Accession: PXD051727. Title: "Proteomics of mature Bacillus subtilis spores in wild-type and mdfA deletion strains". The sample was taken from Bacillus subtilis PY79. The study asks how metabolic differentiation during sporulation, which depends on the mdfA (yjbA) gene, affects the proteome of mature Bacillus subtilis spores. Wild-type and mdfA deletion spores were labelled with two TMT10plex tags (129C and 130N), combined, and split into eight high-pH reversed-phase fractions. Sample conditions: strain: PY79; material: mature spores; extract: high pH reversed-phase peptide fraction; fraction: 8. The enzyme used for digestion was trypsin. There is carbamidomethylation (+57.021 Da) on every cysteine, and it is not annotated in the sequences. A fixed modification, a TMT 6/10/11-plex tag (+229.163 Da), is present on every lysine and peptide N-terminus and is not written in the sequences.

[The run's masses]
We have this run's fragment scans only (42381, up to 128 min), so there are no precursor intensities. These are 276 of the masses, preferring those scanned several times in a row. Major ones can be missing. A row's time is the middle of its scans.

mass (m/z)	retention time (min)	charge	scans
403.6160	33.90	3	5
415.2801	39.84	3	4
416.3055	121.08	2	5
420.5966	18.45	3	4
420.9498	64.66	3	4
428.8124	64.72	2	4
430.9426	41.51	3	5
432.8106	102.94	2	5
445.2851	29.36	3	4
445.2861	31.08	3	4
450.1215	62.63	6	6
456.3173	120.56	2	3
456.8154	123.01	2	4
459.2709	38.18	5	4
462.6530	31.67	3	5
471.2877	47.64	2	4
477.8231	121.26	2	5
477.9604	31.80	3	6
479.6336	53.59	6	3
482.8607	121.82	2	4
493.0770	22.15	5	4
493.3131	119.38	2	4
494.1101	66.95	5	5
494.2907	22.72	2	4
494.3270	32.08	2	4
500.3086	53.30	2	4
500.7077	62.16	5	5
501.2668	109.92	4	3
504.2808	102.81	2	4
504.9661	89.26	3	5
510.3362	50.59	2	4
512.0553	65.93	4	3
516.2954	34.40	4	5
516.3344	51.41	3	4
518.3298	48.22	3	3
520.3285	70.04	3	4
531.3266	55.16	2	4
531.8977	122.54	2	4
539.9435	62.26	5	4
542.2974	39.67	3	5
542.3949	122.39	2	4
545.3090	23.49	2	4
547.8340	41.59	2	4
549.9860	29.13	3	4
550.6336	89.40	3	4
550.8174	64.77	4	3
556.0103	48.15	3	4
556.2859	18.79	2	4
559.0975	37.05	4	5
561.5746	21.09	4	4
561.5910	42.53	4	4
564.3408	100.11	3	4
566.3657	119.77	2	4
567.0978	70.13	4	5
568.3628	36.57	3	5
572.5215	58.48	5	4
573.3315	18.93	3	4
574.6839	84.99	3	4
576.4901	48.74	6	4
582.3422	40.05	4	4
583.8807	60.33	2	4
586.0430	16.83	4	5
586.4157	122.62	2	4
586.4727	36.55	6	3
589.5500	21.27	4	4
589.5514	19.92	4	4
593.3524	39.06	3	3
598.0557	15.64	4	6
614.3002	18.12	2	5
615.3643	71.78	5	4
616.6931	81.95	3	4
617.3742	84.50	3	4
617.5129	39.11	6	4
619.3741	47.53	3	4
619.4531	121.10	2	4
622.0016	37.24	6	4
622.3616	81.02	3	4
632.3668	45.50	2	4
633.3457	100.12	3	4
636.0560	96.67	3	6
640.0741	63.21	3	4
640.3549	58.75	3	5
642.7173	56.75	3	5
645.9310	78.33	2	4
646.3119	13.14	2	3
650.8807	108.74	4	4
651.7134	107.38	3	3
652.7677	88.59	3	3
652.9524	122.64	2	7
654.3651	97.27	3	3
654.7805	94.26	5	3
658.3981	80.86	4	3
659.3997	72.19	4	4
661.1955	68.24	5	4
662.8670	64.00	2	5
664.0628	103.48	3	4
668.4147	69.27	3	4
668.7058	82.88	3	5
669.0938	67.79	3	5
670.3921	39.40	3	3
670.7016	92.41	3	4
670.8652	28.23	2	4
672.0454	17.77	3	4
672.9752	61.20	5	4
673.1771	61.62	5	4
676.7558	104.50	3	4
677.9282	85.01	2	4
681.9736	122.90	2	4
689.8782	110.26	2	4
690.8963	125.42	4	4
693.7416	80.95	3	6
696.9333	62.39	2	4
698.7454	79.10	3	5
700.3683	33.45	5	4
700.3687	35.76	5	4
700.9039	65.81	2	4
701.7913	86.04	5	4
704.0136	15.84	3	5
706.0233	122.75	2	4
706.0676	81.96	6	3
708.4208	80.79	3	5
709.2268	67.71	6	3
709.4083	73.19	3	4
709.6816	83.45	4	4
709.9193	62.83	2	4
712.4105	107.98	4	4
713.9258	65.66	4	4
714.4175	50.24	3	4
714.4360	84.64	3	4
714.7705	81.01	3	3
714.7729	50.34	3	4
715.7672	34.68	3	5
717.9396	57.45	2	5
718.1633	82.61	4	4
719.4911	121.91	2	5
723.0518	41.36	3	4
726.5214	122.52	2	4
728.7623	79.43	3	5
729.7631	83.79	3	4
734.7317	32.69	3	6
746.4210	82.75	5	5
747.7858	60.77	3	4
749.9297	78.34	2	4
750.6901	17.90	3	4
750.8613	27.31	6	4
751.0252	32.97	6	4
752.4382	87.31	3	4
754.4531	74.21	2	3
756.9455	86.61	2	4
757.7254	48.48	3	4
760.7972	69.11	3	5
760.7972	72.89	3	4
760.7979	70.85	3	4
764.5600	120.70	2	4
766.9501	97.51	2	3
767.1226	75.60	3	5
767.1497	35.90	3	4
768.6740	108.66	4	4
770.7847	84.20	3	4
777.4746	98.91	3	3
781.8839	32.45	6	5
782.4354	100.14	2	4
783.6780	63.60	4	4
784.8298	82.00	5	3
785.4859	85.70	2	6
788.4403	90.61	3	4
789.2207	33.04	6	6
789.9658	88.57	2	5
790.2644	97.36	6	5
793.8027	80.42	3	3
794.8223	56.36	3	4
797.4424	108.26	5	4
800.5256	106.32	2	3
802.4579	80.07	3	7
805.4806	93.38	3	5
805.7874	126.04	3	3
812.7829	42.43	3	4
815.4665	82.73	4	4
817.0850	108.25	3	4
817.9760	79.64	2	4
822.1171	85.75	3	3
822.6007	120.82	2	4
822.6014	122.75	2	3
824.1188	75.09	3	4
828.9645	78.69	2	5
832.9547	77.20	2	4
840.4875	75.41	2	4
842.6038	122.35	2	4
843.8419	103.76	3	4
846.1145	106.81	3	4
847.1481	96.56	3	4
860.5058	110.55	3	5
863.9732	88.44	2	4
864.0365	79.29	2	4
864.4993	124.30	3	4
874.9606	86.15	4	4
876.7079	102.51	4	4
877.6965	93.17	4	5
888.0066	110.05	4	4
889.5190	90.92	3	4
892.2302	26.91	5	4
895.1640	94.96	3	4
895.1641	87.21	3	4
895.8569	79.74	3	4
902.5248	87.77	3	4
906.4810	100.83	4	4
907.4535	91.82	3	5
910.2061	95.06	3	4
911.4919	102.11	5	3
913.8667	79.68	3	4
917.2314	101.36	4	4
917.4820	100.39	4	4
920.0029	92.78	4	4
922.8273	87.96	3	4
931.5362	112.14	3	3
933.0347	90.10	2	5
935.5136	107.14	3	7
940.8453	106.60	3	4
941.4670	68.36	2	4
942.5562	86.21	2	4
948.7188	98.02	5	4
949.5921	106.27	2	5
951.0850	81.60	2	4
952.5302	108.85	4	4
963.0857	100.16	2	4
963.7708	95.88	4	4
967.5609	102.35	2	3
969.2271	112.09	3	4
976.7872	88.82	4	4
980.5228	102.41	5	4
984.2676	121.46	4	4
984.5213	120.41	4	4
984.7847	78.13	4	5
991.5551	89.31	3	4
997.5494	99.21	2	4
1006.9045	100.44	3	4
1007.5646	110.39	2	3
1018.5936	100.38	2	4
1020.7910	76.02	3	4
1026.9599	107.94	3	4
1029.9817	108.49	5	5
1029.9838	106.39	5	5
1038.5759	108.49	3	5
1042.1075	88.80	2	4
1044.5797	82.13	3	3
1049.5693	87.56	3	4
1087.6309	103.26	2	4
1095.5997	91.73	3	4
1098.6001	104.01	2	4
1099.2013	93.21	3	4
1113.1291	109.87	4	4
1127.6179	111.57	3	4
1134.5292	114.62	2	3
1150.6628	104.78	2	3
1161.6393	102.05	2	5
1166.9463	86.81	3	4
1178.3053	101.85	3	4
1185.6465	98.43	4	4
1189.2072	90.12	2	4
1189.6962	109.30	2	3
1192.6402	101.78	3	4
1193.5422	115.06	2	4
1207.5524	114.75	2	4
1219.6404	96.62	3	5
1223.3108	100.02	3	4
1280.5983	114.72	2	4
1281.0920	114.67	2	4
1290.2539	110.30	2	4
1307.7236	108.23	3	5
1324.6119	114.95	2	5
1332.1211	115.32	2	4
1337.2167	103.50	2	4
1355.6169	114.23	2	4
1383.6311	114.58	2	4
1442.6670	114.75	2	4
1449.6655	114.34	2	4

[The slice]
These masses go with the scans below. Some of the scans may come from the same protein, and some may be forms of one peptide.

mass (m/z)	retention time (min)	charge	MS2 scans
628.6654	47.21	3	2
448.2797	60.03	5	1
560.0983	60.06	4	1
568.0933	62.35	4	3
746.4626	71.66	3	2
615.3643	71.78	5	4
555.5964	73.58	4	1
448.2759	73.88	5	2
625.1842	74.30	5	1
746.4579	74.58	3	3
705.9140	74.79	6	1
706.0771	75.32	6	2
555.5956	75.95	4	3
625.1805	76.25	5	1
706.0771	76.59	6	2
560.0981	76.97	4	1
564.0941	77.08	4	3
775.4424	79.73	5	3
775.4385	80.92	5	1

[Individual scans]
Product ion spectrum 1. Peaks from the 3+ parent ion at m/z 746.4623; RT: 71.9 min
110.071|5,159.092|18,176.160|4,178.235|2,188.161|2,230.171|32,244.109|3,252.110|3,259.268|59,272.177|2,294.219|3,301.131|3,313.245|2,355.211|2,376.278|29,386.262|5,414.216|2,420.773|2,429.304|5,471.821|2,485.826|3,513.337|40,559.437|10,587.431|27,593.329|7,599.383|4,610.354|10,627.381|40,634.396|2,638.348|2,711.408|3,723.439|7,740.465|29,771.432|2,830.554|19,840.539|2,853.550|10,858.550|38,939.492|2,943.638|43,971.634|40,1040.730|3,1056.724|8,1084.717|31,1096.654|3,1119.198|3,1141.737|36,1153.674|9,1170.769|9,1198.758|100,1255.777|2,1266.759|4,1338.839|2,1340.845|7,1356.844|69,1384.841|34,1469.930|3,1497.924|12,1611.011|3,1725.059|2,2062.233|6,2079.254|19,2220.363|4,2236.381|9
Matched peaks:
immonium H 110.071
immonium W 159.092
cleaved tag 230.171
internal-GW 244.109
internal-NH 252.110
b1++ 294.219
internal-GGW 301.131
y1 376.278
b3++ 386.262
internal-LGGW 414.216
b4-H2O++ 420.773
y2 513.337
a1 559.437
b1 587.431
y3-NH3 610.354
y3 627.381
y4-NH3 723.439
y4 740.465
a4 830.554
b4-H2O 840.539
y5 853.550
b4 858.550
a5 943.638
b5 971.634
a6 1056.724
b6 1084.717
y7 1096.654
prec++ 1119.198
b7 1141.737
y8 1153.674
a8 1170.769
b8 1198.758
y9 1266.759
a9 1356.844
b9 1384.841
a10 1469.930
b10 1497.924
b11 1611.011
b12 1725.059
Matches:
#1 KPSSILGGWIINHK (99%)
Protein: Spore coat protein E (cotE, P14016)

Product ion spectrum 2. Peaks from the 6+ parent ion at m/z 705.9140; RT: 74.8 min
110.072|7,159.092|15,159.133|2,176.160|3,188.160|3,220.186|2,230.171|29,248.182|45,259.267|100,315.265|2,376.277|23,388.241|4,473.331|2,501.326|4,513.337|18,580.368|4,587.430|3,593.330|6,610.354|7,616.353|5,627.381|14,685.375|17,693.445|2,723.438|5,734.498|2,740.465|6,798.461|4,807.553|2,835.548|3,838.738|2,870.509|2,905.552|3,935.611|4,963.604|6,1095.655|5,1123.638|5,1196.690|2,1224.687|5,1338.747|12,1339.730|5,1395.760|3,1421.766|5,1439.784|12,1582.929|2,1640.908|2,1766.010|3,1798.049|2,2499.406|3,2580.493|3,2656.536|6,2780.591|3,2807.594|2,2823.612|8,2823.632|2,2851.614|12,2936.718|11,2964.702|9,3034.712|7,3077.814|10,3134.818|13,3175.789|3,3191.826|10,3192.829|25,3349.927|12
Compared with scan 1, this peptide measures about 1993.08 Da heavier. The peaks in common include that scan's b1, y1, y2, y3 and y4. Shifted by that mass: scan 1's b4 to 2851.614 (b17 here), b5 to 2964.702 (b18 here), b6 to 3077.814 (b19 here), b7 to 3134.818 (b20 here), b8 to 3191.826 (b21 here).
Matched peaks:
immonium H 110.072
immonium W 159.092
cleaved tag 230.171
y1 376.277
y2 513.337
b1 587.430
y3-NH3 610.354
y3 627.381
y4-NH3 723.438
b2 734.498
y4 740.465
a3 807.553
b3 835.548
a4 935.611
b4 963.604
b5 1123.638
a6 1196.690
b6 1224.687
b8-H2O 1421.766
b8 1439.784
b14 2580.493
a17 2823.632
b17 2851.614
a18 2936.718
b18 2964.702
b19 3077.814
b20 3134.818
b21 3191.826
b21 13C 3192.829
Matches:
#1 KFTQCTNTISPEKKPSSILGGWIINHK (99%)
Protein: Spore coat protein E (cotE, P14016)

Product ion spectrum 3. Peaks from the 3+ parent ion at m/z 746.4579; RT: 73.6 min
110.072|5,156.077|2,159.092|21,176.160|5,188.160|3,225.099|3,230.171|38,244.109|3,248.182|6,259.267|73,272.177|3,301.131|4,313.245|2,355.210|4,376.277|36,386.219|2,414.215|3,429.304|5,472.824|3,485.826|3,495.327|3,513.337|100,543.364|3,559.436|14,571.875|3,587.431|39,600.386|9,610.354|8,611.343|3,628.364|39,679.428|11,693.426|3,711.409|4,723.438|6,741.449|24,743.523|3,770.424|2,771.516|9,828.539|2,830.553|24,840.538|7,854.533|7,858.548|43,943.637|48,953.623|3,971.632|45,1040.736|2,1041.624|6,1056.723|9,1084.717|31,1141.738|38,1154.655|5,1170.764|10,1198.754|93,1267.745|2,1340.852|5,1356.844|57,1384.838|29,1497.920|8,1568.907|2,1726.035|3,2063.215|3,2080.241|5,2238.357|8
The same precursor as scan 1, but 2 min later. Shared peaks include that scan's b5, b6, b7, b8, b9, b10, y1 and y2.
Matched peaks:
immonium H 110.072
immonium W 159.092
cleaved tag 230.171
internal-GW 244.109
internal-GGW 301.131
y1 376.277
internal-LGGW 414.215
y2-H2O 495.327
y2 513.337
a1 559.436
b1 587.431
y3-NH3 610.354
y4-NH3 723.438
a3 743.523
b3 771.516
a4 830.553
b4-H2O 840.538
b4 858.548
a5 943.637
b5-H2O 953.623
b5 971.632
a6 1056.723
b6 1084.717
b7 1141.738
a8 1170.764
b8 1198.754
a9 1356.844
b9 1384.838
b10 1497.920
Matches:
#1 KPSSILGGWIINHK (90%)
Protein: Spore coat protein E (cotE, P14016)

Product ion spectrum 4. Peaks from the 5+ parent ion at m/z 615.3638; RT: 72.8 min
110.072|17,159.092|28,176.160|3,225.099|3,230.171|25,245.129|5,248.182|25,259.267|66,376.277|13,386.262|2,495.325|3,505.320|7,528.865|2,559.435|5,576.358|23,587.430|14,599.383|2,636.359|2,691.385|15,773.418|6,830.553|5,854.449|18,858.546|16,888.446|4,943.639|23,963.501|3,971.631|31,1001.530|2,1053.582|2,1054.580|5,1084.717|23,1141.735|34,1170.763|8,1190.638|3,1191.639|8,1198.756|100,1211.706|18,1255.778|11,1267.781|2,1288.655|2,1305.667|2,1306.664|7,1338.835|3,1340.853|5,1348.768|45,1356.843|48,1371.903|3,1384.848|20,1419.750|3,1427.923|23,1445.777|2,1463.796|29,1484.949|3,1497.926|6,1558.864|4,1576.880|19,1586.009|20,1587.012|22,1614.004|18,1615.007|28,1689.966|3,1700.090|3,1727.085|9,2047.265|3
Against scan 1, the neutral mass is about 835.42 Da heavier. Recurring here: scan 1's b4, b5, b6, b7, b8, b9, b10 and y1. Moved by the same mass: that scan's y2 to 1348.768 (y7 here).
Matched peaks:
immonium H 110.072
immonium W 159.092
cleaved tag 230.171
y1 376.277
b3++ 386.262
internal-HK 495.325
y2 505.320
a1 559.435
y3 576.358
b1 587.430
internal-KYD 636.359
y4 691.385
internal-HKYD 773.418
a4 830.553
y5 854.449
b4 858.546
a5 943.639
b5 971.631
b6 1084.717
b7 1141.735
a8 1170.763
b8 1198.756
y6 1211.706
y7 1348.768
a9 1356.843
b9 1384.848
y8-NH3 1445.777
b10 1497.926
y9-NH3 1558.864
Matches:
#1 KPSSILGGWIINHKYDAEK (99%)
Protein: Spore coat protein E (cotE, P14016)

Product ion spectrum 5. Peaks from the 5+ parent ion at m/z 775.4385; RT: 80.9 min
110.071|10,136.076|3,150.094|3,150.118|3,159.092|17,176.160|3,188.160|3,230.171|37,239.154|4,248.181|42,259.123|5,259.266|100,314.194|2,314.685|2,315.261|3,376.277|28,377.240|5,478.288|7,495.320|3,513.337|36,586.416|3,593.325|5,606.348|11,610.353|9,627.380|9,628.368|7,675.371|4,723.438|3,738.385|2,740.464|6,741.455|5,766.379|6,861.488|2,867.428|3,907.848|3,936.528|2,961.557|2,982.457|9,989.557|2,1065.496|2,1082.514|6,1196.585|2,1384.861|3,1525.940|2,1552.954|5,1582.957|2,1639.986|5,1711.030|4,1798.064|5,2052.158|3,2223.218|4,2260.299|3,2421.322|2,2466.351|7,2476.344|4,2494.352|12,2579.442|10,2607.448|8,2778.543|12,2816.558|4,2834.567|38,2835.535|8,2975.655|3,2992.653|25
Relative to scan 2, this peptide measures about 357.28 Da lighter. Shared peaks include that scan's y1, y2, y3 and y4. Moved by the same mass: scan 2's b8 to 1082.514 (b7 here), b17 to 2494.352 (b16 here), b18 to 2607.448 (b17 here), b21 to 2834.567 (b20 here).
Matched peaks:
immonium H 110.071
immonium W 159.092
cleaved tag 230.171
y3++ 314.194
y1 376.277
b1 377.240
b2 478.288
y2 513.337
b3 606.348
y3-NH3 610.353
y3 627.380
y4-NH3 723.438
a4 738.385
y4 740.464
b4 766.379
b5 867.428
b7-NH3 1065.496
b7 1082.514
b16-H2O 2476.344
b16 2494.352
a17 2579.442
b17 2607.448
b20-H2O 2816.558
b20 2834.567
Matches:
#1 FTQCTNTISPEKKPSSILGGWIINHK (90%)
Protein: Spore coat protein E (cotE, P14016)

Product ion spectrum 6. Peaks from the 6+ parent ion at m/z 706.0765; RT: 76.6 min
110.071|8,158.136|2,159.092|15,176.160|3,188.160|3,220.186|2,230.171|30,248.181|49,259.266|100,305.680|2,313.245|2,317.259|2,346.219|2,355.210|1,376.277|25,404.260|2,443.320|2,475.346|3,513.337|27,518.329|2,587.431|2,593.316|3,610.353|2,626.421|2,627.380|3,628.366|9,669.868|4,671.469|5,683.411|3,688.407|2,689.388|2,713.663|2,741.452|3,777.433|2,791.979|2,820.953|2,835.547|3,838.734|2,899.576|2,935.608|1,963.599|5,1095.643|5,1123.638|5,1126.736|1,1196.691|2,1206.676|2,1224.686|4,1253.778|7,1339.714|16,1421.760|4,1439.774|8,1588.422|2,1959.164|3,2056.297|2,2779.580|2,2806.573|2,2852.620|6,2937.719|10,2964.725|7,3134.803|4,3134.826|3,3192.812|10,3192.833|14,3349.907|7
Relative to scan 2, the neutral mass is about 0.98 Da heavier. Shared peaks include that scan's b4, b5, b6, b8, b18, b20, y1 and y2. Moved by the same mass: that scan's y3 to 628.366, y4 to 741.452.
Matched peaks:
immonium H 110.071
immonium W 159.092
cleaved tag 230.171
y1 376.277
y2 513.337
b1 587.431
y3-H2O 610.353
y3 628.366
b7++ 669.868
y4 741.452
b3 835.547
a4 935.608
b4 963.599
a5 1095.643
b5 1123.638
a6 1196.691
b6-H2O 1206.676
b6 1224.686
b8-H2O 1421.760
b8 1439.774
b18 2964.725
b20 3134.803
Matches:
#1 KFTQCTNTISPEKKPSSILGGWIIN(deam)HK (95%)
Protein: Spore coat protein E (cotE, P14016)

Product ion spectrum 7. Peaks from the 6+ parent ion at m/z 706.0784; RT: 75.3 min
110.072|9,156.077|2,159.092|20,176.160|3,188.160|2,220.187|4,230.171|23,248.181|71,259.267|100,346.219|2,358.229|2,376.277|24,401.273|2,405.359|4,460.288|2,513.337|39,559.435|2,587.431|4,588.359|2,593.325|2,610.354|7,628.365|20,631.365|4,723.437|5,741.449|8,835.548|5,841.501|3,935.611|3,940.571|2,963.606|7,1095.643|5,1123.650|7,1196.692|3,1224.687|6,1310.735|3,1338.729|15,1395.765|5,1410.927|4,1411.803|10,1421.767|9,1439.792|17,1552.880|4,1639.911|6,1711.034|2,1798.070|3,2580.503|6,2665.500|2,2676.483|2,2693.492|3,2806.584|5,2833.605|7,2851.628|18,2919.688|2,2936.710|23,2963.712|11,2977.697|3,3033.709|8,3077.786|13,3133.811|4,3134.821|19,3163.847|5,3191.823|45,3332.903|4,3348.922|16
The same precursor as scan 6. Recurring here: scan 6's b3, b4, b6, b20, y1, y2, y3 and y4.
Matched peaks:
immonium H 110.072
immonium W 159.092
cleaved tag 230.171
y1 376.277
y2 513.337
a1 559.435
b1 587.431
y3-H2O 610.354
y3 628.365
y4-H2O 723.437
y4 741.449
b3 835.548
a4 935.611
b4 963.606
a6 1196.692
b6 1224.687
a7 1310.735
b7 1338.729
b8-H2O 1421.767
b14 2580.503
b17-H2O 2833.605
b17 2851.628
b19 3077.786
b20 3134.821
a21 3163.847
b21 3191.823
Matches:
#1 KFTQCTNTISPEKKPSSILGGWIIN(deam)HK (99%)
Protein: Spore coat protein E (cotE, P14016)

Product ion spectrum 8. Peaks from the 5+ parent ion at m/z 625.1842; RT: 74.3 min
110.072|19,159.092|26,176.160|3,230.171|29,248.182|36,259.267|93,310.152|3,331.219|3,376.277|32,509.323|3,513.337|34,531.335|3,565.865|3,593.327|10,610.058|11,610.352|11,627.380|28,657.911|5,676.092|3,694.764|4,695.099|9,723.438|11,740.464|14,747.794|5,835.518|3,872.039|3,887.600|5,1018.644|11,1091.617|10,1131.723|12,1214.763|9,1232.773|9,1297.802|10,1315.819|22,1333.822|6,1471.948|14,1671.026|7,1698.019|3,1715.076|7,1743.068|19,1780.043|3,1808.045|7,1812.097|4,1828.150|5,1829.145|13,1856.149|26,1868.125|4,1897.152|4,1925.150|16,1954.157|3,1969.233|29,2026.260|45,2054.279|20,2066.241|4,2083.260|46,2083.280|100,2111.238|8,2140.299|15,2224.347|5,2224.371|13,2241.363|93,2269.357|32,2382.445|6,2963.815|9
Relative to scan 5, the neutral mass is about 751.27 Da lighter. The peaks in common include scan 5's y1, y2, y3 and y4. Shifted by that mass: that scan's b16 to 1743.068 (b10 here), b17 to 1856.149 (b11 here), b20 to 2083.280 (b14 here).
Matched peaks:
immonium H 110.072
immonium W 159.092
cleaved tag 230.171
b1 331.219
y1 376.277
y2 513.337
b3 531.335
y3-NH3 610.352
y3 627.380
b13+++ 676.092
b14+++ 695.099
y4-NH3 723.438
y4 740.464
b10++ 872.039
b7 1471.948
a10 1715.076
b10 1743.068
a11 1828.150
b11 1856.149
b12 1969.233
b13 2026.260
b14-NH3 2066.241
b14 2083.280
a15 2241.363
b15 2269.357
b16 2382.445
Matches:
#1 TISPEKKPSSILGGWIINHK (99%)
Protein: Spore coat protein E (cotE, P14016)

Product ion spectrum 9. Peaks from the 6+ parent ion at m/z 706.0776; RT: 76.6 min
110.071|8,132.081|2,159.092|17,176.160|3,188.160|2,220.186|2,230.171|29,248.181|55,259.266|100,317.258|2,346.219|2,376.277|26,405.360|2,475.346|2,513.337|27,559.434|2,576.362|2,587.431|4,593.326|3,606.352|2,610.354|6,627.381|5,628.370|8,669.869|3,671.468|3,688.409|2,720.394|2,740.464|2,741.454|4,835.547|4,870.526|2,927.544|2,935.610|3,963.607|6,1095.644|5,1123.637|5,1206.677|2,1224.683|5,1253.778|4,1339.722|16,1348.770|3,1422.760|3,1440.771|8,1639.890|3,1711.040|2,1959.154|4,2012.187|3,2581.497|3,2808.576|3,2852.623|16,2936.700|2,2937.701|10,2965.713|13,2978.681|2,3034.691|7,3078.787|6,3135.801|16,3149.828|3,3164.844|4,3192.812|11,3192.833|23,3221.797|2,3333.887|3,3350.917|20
Matched peaks:
immonium H 110.071
immonium W 159.092
cleaved tag 230.171
y1 376.277
y2 513.337
a1 559.434
b1 587.431
y3-NH3 610.354
y3 627.381
y4 740.464
b3 835.547
a4 935.610
b4 963.607
a5 1095.644
b5 1123.637
b6-H2O 1206.677
b6 1224.683
b7 1339.722
b8-H2O 1422.760
b8 1440.771
b14 2581.497
b17 2852.623
a18 2937.701
b18 2965.713
b19 3078.787
b20 3135.801
a21 3164.844
b21 3192.812
Matches:
#1 KFTQCTN(deam)TISPEKKPSSILGGWIINHK (50%)
#2 KFTQCTNTISPEKKPSSILGGWIINHK isolated at M+1 (10%)
#3 other (40%)
A deamidated peptide is hard to tell from a heavier isotope of the unmodified one.
Protein: Spore coat protein E (cotE, P14016), if the peptide is right

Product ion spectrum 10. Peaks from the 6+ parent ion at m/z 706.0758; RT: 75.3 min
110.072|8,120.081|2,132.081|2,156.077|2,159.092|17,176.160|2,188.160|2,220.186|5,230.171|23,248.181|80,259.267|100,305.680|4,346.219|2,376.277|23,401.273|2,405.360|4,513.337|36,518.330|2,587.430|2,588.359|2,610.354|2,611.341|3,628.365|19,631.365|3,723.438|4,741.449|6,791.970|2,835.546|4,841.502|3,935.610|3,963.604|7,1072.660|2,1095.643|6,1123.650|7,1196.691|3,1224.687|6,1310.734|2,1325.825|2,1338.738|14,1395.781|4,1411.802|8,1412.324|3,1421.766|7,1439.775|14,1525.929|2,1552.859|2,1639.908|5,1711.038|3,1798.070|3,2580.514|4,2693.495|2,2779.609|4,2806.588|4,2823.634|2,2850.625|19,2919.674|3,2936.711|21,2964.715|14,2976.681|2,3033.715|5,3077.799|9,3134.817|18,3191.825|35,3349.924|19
Same precursor as scan 6. Shared peaks include scan 6's b6, b8, b18, b20, y1, y2, y3 and y4.
Matched peaks:
immonium H 110.072
immonium F 120.081
immonium W 159.092
cleaved tag 230.171
y1 376.277
y2 513.337
b1 587.430
y3-H2O 610.354
y3-NH3 611.341
y3 628.365
y4-H2O 723.438
y4 741.449
b3 835.546
a4 935.610
b4 963.604
a6 1196.691
b6 1224.687
a7 1310.734
b7 1338.738
b8-H2O 1421.766
b8 1439.775
b9 1552.859
b10 1639.908
b14 2580.514
a18 2936.711
b18 2964.715
b19 3077.799
b20 3134.817
b21 3191.825
Matches:
#1 KFTQCTNTISPEKKPSSILGGWIIN(deam)HK (90%)
Protein: Spore coat protein E (cotE, P14016)

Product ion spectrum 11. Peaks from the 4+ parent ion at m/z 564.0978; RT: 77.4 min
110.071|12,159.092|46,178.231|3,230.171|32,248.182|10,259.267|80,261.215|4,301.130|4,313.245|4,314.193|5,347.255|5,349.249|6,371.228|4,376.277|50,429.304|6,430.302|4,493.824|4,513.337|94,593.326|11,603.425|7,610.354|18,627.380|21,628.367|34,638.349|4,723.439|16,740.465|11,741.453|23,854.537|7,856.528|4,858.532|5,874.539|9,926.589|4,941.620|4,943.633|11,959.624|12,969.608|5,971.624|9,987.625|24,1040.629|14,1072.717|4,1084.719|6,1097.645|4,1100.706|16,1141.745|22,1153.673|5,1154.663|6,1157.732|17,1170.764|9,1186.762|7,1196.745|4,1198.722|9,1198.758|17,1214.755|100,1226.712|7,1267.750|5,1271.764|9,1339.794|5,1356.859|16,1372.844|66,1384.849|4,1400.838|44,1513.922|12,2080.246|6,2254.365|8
Compared with scan 1, this peptide measures about 16.00 Da heavier. Shared peaks include that scan's y1, y2, y3, y4 and y8. Shifted by that mass: that scan's b4 to 874.539, b5 to 987.625, b6 to 1100.706, b7 to 1157.732, b8 to 1214.755.
Matched peaks:
immonium H 110.071
immonium W 159.092
cleaved tag 230.171
internal-GGW 301.130
y3++ 314.193
internal-SILG 371.228
y1 376.277
y2 513.337
y3-NH3 610.354
y3 627.380
y4-NH3 723.439
y4 740.465
b4-H2O 856.528
b4 874.539
b5-H2O 969.608
b5 987.625
a6 1072.717
b6 1100.706
y8 1153.673
b7 1157.732
a8 1186.762
b8-H2O 1196.745
b8 1214.755
a9 1372.844
b9 1400.838
b10 1513.922
Matches:
#1 KP(ox)SSILGGWIINHK (70%)
#2 other (30%)
Protein: Spore coat protein E (cotE, P14016), if the peptide is right

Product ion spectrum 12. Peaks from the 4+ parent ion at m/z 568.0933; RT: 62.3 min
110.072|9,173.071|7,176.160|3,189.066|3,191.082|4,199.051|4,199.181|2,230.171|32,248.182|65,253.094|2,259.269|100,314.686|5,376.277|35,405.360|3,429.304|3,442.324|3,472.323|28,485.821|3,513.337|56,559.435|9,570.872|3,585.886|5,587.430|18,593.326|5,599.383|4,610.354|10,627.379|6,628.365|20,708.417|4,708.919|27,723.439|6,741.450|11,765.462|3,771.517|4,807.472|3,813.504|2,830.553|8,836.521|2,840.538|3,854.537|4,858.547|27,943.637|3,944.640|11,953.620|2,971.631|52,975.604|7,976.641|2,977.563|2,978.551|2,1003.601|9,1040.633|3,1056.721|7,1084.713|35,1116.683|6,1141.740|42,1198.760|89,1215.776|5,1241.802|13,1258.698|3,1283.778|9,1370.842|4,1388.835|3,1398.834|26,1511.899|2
Compared with scan 1, the neutral mass is about 31.98 Da heavier. Recurring here: scan 1's b4, b5, b6, b7, b8, y1, y2 and y3.
Matched peaks:
immonium H 110.072
cleaved tag 230.171
y1 376.277
y2 513.337
a1 559.435
b1 587.430
y3-NH3 610.354
y3 627.379
b9++ 708.919
y4-NH3 723.439
b10++ 765.462
b3 771.517
a4 830.553
y5-NH3 836.521
b4-H2O 840.538
b4 858.547
a5 943.637
b5-H2O 953.620
b5 971.631
a6 1056.721
b6 1084.713
b7 1141.740
b8 1198.760
b10-H2O 1511.899
Matches:
#1 KPSSILGGW(diox)IINHK (90%)
Protein: Spore coat protein E (cotE, P14016)

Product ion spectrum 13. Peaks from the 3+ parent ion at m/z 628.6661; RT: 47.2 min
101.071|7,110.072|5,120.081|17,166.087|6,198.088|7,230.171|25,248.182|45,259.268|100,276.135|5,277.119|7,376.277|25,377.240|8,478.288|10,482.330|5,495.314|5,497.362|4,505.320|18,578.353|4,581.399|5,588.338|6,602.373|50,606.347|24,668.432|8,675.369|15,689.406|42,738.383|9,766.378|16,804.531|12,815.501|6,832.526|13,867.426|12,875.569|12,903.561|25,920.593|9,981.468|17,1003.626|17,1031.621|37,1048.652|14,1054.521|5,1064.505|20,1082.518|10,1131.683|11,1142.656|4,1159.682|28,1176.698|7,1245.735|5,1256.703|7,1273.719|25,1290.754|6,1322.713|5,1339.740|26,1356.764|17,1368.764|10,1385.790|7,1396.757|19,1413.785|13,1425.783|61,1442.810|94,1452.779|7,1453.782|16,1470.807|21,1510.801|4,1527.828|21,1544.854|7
Relative to scan 5, the neutral mass is about 1989.18 Da lighter. Shared peaks include that scan's b1, b2, b3, b4, b5, b7 and y1.
Matched peaks:
immonium Q 101.071
immonium F 120.081
cleaved tag 230.171
y1 376.277
b1 377.240
b2 478.288
y2 505.320
a3 578.353
b3-H2O 588.338
y3 602.373
b3 606.347
y4 689.406
a4 738.383
b4 766.378
b5 867.426
b6 981.468
a7 1054.521
b7-H2O 1064.505
b7 1082.518
Matches:
#1 FTQCTNTISPEK (90%)
Protein: Spore coat protein E (cotE, P14016)

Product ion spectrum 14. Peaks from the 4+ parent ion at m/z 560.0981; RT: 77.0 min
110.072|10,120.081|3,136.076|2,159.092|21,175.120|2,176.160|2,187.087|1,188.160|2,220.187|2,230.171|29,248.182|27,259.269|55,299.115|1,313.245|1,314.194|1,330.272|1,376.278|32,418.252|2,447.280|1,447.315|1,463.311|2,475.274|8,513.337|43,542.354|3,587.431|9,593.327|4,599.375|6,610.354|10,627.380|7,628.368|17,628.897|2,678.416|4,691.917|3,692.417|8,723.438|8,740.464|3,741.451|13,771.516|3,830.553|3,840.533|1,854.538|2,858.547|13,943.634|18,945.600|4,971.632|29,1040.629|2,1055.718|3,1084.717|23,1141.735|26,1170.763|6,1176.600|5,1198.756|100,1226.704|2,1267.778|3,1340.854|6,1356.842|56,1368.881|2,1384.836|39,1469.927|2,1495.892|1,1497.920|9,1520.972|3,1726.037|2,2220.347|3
Same neutral mass as scan 1, at another charge, but 5 min later. Recurring here: scan 1's b7, b8, b9, b10, y1, y2, y3 and y4.
Matched peaks:
immonium H 110.072
immonium W 159.092
cleaved tag 230.171
y3++ 314.194
y1 376.278
y2 513.337
b1 587.431
y3-NH3 610.354
y3 627.380
y4-NH3 723.438
y4 740.464
b3 771.516
a4 830.553
b4-H2O 840.533
b4 858.547
a5 943.634
b5 971.632
b6 1084.717
b7 1141.735
a8 1170.763
b8 1198.756
a9 1356.842
b9 1384.836
a10 1469.927
b10 1497.920
Matches:
#1 KPSSILGGWIINHK (99%)
Protein: Spore coat protein E (cotE, P14016)

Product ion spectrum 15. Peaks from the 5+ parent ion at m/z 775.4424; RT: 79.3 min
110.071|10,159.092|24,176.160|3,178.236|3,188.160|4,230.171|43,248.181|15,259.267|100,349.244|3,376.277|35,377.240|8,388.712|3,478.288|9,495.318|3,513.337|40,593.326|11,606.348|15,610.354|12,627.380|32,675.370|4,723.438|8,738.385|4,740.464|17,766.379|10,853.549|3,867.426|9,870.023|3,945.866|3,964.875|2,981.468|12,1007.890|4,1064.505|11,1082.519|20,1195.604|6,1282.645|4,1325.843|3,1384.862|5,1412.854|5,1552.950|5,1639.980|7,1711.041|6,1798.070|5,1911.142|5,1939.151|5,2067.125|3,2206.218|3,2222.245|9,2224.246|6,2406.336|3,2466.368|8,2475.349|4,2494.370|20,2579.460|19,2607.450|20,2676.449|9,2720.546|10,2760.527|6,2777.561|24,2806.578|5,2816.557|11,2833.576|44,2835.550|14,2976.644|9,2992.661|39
Same precursor as scan 5, but 2 min earlier. Shared peaks include scan 5's b5, b7, b16, b17, y1, y2, y3 and y4.
Matched peaks:
immonium H 110.071
immonium W 159.092
cleaved tag 230.171
a1 349.244
y1 376.277
b1 377.240
b2 478.288
y2 513.337
b3 606.348
y3-NH3 610.354
y3 627.380
y4-NH3 723.438
a4 738.385
y4 740.464
b4 766.379
y5 853.549
b5 867.426
b6 981.468
b7-H2O 1064.505
b7 1082.519
b8 1195.604
b9 1282.645
b13-NH3 2206.218
a16 2466.368
b16 2494.370
a17 2579.460
b17 2607.450
b18 2720.546
b19-NH3 2760.527
b19 2777.561
b20-H2O 2816.557
Matches:
#1 FTQCTNTISPEKKPSSILGGWIINHK (99%)
Protein: Spore coat protein E (cotE, P14016)

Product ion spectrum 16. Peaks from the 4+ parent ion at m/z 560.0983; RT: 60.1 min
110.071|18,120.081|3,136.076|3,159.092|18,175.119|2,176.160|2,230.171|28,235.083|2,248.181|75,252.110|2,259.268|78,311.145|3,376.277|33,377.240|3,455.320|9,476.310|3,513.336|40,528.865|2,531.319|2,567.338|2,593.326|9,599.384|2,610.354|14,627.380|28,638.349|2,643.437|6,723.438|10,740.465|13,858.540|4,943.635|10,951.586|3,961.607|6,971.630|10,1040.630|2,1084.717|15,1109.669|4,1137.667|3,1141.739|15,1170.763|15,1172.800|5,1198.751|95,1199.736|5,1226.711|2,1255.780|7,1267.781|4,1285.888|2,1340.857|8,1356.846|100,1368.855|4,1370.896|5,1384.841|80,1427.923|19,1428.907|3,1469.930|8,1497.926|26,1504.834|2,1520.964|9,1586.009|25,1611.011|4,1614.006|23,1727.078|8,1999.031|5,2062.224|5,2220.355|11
The same precursor as scan 14, but 17 min earlier. Recurring here: that scan's b7, b8, b9, b10, y1, y2, y3 and y4.
Matched peaks:
immonium H 110.071
immonium W 159.092
cleaved tag 230.171
internal-NH 252.110
y1 376.277
y2 513.336
y3-NH3 610.354
y3 627.380
y4-NH3 723.438
y4 740.465
b4 858.540
a5 943.635
b5 971.630
b6 1084.717
b7 1141.739
a8 1170.763
b8 1198.751
a9 1356.846
b9 1384.841
a10 1469.930
b10 1497.926
b11 1611.011
Matches:
#1 KPSSILGGWIINHK (99%)
Protein: Spore coat protein E (cotE, P14016)

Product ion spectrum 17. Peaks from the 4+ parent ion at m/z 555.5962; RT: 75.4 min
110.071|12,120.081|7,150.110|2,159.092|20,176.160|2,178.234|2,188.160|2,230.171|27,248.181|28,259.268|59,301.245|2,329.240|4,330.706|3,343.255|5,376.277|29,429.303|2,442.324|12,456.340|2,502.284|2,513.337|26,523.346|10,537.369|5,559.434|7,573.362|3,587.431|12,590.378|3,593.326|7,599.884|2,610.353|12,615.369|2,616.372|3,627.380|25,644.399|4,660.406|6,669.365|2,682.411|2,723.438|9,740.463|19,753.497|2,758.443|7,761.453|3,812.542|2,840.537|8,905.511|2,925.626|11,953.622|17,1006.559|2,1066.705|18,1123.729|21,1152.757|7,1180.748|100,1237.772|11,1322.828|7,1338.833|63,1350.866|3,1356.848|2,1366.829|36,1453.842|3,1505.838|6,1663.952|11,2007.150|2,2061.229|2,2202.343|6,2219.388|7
Compared with scan 3, the neutral mass is about 18.00 Da lighter. Shared peaks include that scan's b1, y1 and y2. Moved by the same mass: that scan's b4 to 840.537, b5 to 953.622, b6 to 1066.705, b7 to 1123.729, b8 to 1180.748.
Matched peaks:
immonium H 110.071
immonium W 159.092
cleaved tag 230.171
y1 376.277
y2 513.337
a1 559.434
b1 587.431
y3-NH3 610.353
b13+++ 615.369
y3 627.380
y4-NH3 723.438
y4 740.463
b3 753.497
a4 812.542
b4 840.537
a5 925.626
b5 953.622
b6 1066.705
b7 1123.729
a8 1152.757
b8 1180.748
a9 1338.833
b9 1366.829
Matches:
#1 KPS(-h2o)SILGGWIINHK (55%)
#2 KPSS(-h2o)ILGGWIINHK (35%)
The doubt is over which residue is modified.
Protein: Spore coat protein E (cotE, P14016)

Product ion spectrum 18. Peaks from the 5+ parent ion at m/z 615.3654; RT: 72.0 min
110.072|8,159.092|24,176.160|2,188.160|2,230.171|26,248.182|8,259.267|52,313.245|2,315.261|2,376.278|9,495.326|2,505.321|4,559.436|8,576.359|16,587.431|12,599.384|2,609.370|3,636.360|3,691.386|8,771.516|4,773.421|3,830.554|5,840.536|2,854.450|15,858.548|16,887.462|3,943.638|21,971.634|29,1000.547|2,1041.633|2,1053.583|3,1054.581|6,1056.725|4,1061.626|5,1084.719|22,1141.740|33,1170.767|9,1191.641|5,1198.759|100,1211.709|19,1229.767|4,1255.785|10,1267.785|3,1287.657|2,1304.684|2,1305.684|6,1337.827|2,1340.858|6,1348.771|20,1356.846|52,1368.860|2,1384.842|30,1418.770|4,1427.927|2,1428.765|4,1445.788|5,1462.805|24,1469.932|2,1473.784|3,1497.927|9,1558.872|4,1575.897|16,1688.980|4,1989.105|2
The same precursor as scan 4. Recurring here: scan 4's b10, y1, y2, y3, y4, y5, y6 and y7.
Matched peaks:
immonium H 110.072
immonium W 159.092
cleaved tag 230.171
y1 376.278
internal-HK 495.326
y2 505.321
a1 559.436
y3 576.359
b1 587.431
internal-NHK 609.370
internal-KYD 636.360
y4 691.386
b3 771.516
internal-HKYD 773.421
a4 830.554
b4-H2O 840.536
y5 854.450
b4 858.548
a5 943.638
b5 971.634
a6 1056.725
b6 1084.719
b7 1141.740
a8 1170.767
b8 1198.759
y6 1211.709
y7 1348.771
a9 1356.846
b9 1384.842
y8-NH3 1445.788
y8 1462.805
a10 1469.932
b10 1497.927
y9-NH3 1558.872
y9 1575.897
y10 1688.980
y13 1989.105
Matches:
#1 KPSSILGGWIINHKYDAEK (99%)
Protein: Spore coat protein E (cotE, P14016)

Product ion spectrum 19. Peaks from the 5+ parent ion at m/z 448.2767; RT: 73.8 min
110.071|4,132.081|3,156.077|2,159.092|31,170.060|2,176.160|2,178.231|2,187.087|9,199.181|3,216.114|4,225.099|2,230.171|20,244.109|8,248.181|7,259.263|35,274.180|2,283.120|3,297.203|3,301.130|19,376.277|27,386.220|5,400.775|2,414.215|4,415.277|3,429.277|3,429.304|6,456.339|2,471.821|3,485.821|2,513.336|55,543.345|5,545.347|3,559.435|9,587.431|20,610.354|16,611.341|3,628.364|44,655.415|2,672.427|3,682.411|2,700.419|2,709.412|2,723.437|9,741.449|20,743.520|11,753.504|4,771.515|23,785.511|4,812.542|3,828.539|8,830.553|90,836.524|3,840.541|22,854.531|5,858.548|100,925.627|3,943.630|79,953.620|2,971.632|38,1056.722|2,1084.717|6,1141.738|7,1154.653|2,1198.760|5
Same neutral mass as scan 3, at another charge and at about the same time. Recurring here: scan 3's b3, b4, b5, b6, b7, b8, y1 and y2.
Matched peaks:
immonium H 110.071
immonium W 159.092
internal-GW-CO 216.114
cleaved tag 230.171
internal-GW 244.109
internal-GGW 301.130
y1 376.277
internal-LGGW 414.215
y2 513.336
a1 559.435
b1 587.431
y3-NH3 610.354
y4-NH3 723.437
a3 743.520
b3-H2O 753.504
b3 771.515
a4 830.553
y5-NH3 836.524
b4-H2O 840.541
b4 858.548
b5-H2O 953.620
b5 971.632
a6 1056.722
b6 1084.717
b7 1141.738
b8 1198.760
Matches:
#1 KPSSILGGWIINHK (90%)
Protein: Spore coat protein E (cotE, P14016)

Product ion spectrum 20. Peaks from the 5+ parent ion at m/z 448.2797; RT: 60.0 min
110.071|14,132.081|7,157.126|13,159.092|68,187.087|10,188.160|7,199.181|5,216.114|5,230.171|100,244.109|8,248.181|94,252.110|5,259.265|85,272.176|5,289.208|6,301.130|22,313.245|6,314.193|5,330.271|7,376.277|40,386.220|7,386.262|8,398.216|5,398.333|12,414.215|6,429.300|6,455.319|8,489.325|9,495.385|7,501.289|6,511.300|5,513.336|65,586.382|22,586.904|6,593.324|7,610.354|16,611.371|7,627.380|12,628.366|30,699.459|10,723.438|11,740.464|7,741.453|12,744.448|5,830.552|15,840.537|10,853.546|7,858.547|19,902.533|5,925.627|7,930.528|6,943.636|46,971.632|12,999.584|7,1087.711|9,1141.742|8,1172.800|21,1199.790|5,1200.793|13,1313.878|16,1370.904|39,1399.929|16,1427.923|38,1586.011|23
Same neutral mass as scan 14, at another charge, but 17 min earlier. The peaks in common include that scan's b4, b5, b7, y1, y2, y3, y3++ and y4.
Matched peaks:
immonium H 110.071
immonium W 159.092
cleaved tag 230.171
internal-GGW 301.130
y3++ 314.193
y1 376.277
b3++ 386.262
internal-LGGW 414.215
y2 513.336
y3-NH3 610.354
y3 627.380
y4-NH3 723.438
y4 740.464
a4 830.552
b4-H2O 840.537
y5 853.546
b4 858.547
a5 943.636
b5 971.632
b7 1141.742
Matches:
#1 KPSSILGGWIINHK (99%)
Protein: Spore coat protein E (cotE, P14016)

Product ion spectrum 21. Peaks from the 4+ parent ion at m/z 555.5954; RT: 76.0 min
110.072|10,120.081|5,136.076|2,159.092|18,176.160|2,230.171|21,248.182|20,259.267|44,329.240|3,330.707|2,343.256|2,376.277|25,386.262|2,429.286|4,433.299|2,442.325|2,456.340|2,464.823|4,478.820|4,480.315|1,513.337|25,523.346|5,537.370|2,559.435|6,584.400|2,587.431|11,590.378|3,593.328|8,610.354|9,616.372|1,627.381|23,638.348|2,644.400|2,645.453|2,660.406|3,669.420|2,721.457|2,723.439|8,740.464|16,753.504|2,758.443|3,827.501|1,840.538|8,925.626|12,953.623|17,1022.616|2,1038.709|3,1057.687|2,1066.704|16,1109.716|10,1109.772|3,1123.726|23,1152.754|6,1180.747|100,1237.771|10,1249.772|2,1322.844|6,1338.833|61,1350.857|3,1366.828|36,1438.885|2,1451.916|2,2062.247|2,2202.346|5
Compared with scan 19, the neutral mass is about 17.99 Da lighter. Shared peaks include scan 19's b1, y1 and y2. Moved by the same mass: scan 19's b4 to 840.538, b5 to 953.623, b6 to 1066.704, b7 to 1123.726, b8 to 1180.747.
Matched peaks:
immonium H 110.072
immonium W 159.092
cleaved tag 230.171
y1 376.277
b3++ 386.262
y2 513.337
a1 559.435
b1 587.431
y3-NH3 610.354
y3 627.381
y4-NH3 723.439
y4 740.464
b3-H2O 753.504
b4 840.538
a5 925.626
b5 953.623
a6 1038.709
b6 1066.704
b7 1123.726
a8 1152.754
b8 1180.747
a9 1338.833
b9 1366.828
Matches:
#1 KPSS(-h2o)ILGGWIINHK (75%)
#2 KPS(-h2o)SILGGWIINHK (10%)
The doubt is over which residue is modified.
Protein: Spore coat protein E (cotE, P14016)

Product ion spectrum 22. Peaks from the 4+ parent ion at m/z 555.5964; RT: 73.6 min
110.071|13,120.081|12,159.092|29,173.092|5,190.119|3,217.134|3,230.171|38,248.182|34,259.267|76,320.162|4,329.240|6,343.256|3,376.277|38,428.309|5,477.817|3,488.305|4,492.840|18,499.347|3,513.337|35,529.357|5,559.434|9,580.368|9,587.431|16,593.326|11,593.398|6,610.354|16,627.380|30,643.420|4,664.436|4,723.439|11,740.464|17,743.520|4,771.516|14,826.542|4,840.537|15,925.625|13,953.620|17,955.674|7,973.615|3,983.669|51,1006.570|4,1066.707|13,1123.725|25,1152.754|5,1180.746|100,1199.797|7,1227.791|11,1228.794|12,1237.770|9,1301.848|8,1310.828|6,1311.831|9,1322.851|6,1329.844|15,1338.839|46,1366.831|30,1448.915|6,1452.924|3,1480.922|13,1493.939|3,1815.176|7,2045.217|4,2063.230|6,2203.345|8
Compared with scan 19, this peptide measures about 17.99 Da lighter. Shared peaks include scan 19's b1, b3, y1 and y2. Shifted by that mass: scan 19's b5 to 953.620, b6 to 1066.707, b7 to 1123.725, b8 to 1180.746.
Matched peaks:
immonium H 110.071
immonium W 159.092
cleaved tag 230.171
y1 376.277
y2 513.337
a1 559.434
b1 587.431
y3-NH3 610.354
y3 627.380
y4-NH3 723.439
y4 740.464
a3 743.520
b3 771.516
b4 840.537
a5 925.625
b5 953.620
b6 1066.707
b7 1123.725
a8 1152.754
b8 1180.746
a9 1338.839
b9 1366.831
Matches:
#1 KPSS(-h2o)ILGGWIINHK (80%)
#2 KPS(-h2o)SILGGWIINHK (5%)
The doubt is over which residue is modified.
Protein: Spore coat protein E (cotE, P14016)

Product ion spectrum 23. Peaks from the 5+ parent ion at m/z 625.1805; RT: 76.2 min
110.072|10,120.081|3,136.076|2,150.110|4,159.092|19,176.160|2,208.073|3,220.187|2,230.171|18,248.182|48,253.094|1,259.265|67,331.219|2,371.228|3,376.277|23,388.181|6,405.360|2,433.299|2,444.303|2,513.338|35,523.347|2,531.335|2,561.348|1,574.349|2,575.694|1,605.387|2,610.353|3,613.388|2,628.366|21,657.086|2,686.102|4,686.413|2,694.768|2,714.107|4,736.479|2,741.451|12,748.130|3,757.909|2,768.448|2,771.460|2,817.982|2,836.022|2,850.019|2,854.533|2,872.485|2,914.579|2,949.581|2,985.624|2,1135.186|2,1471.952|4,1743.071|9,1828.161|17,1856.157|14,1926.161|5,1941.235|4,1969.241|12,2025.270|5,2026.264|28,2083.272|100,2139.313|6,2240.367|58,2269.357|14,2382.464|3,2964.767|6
The same precursor as scan 8, but 2 min later. Recurring here: scan 8's b11, b12, b13, b14, b15, b16, y1 and y2.
Matched peaks:
immonium H 110.072
immonium W 159.092
cleaved tag 230.171
b1 331.219
internal-SILG 371.228
y1 376.277
b2 444.303
y2 513.338
b3 531.335
y3-NH3 610.353
b12+++ 657.086
b7++ 736.479
y12-H2O++ 768.448
b15++ 1135.186
b7 1471.952
b10 1743.071
a11 1828.161
b11 1856.157
a12 1941.235
b12 1969.241
b13 2026.264
b14 2083.272
b15 2269.357
b16 2382.464
Matches:
#1 TISPEKKPSSILGGWIINHK (99%)
Protein: Spore coat protein E (cotE, P14016)

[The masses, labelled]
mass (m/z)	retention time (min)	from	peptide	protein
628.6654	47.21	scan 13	FTQCTNTISPEK	cotE
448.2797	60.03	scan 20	KPSSILGGWIINHK	cotE
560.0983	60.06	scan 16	KPSSILGGWIINHK	cotE
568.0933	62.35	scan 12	KPSSILGGW(diox)IINHK	cotE
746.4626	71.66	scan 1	KPSSILGGWIINHK	cotE
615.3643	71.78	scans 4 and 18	KPSSILGGWIINHKYDAEK	cotE
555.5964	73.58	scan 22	KPSS(-h2o)ILGGWIINHK (site uncertain)	cotE
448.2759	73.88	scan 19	KPSSILGGWIINHK	cotE
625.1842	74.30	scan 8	TISPEKKPSSILGGWIINHK	cotE
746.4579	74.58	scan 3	KPSSILGGWIINHK	cotE
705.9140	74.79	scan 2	KFTQCTNTISPEKKPSSILGGWIINHK	cotE
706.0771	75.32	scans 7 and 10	KFTQCTNTISPEKKPSSILGGWIIN(deam)HK	cotE
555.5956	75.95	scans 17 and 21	KPSS(-h2o)ILGGWIINHK (site uncertain)	cotE
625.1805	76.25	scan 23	TISPEKKPSSILGGWIINHK	cotE
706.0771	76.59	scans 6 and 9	KFTQCTNTISPEKKPSSILGGWIIN(deam)HK	cotE
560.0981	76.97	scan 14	KPSSILGGWIINHK	cotE
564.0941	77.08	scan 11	KP(ox)SSILGGWIINHK (uncertain)	cotE, if the peptide is right
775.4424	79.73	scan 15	FTQCTNTISPEKKPSSILGGWIINHK	cotE
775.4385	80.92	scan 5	FTQCTNTISPEKKPSSILGGWIINHK	cotE

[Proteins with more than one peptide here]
- Scans 1, 2, 3, 4, 5, 6, 7, 8, 10, 12, 13, 14, 15, 16, 17, 18, 19, 20, 21, 22 and 23: 6 peptides of Spore coat protein E (cotE, P14016). These scans cover residues 18-49 of its 181 residues. Scans 9 and 11 may belong here too.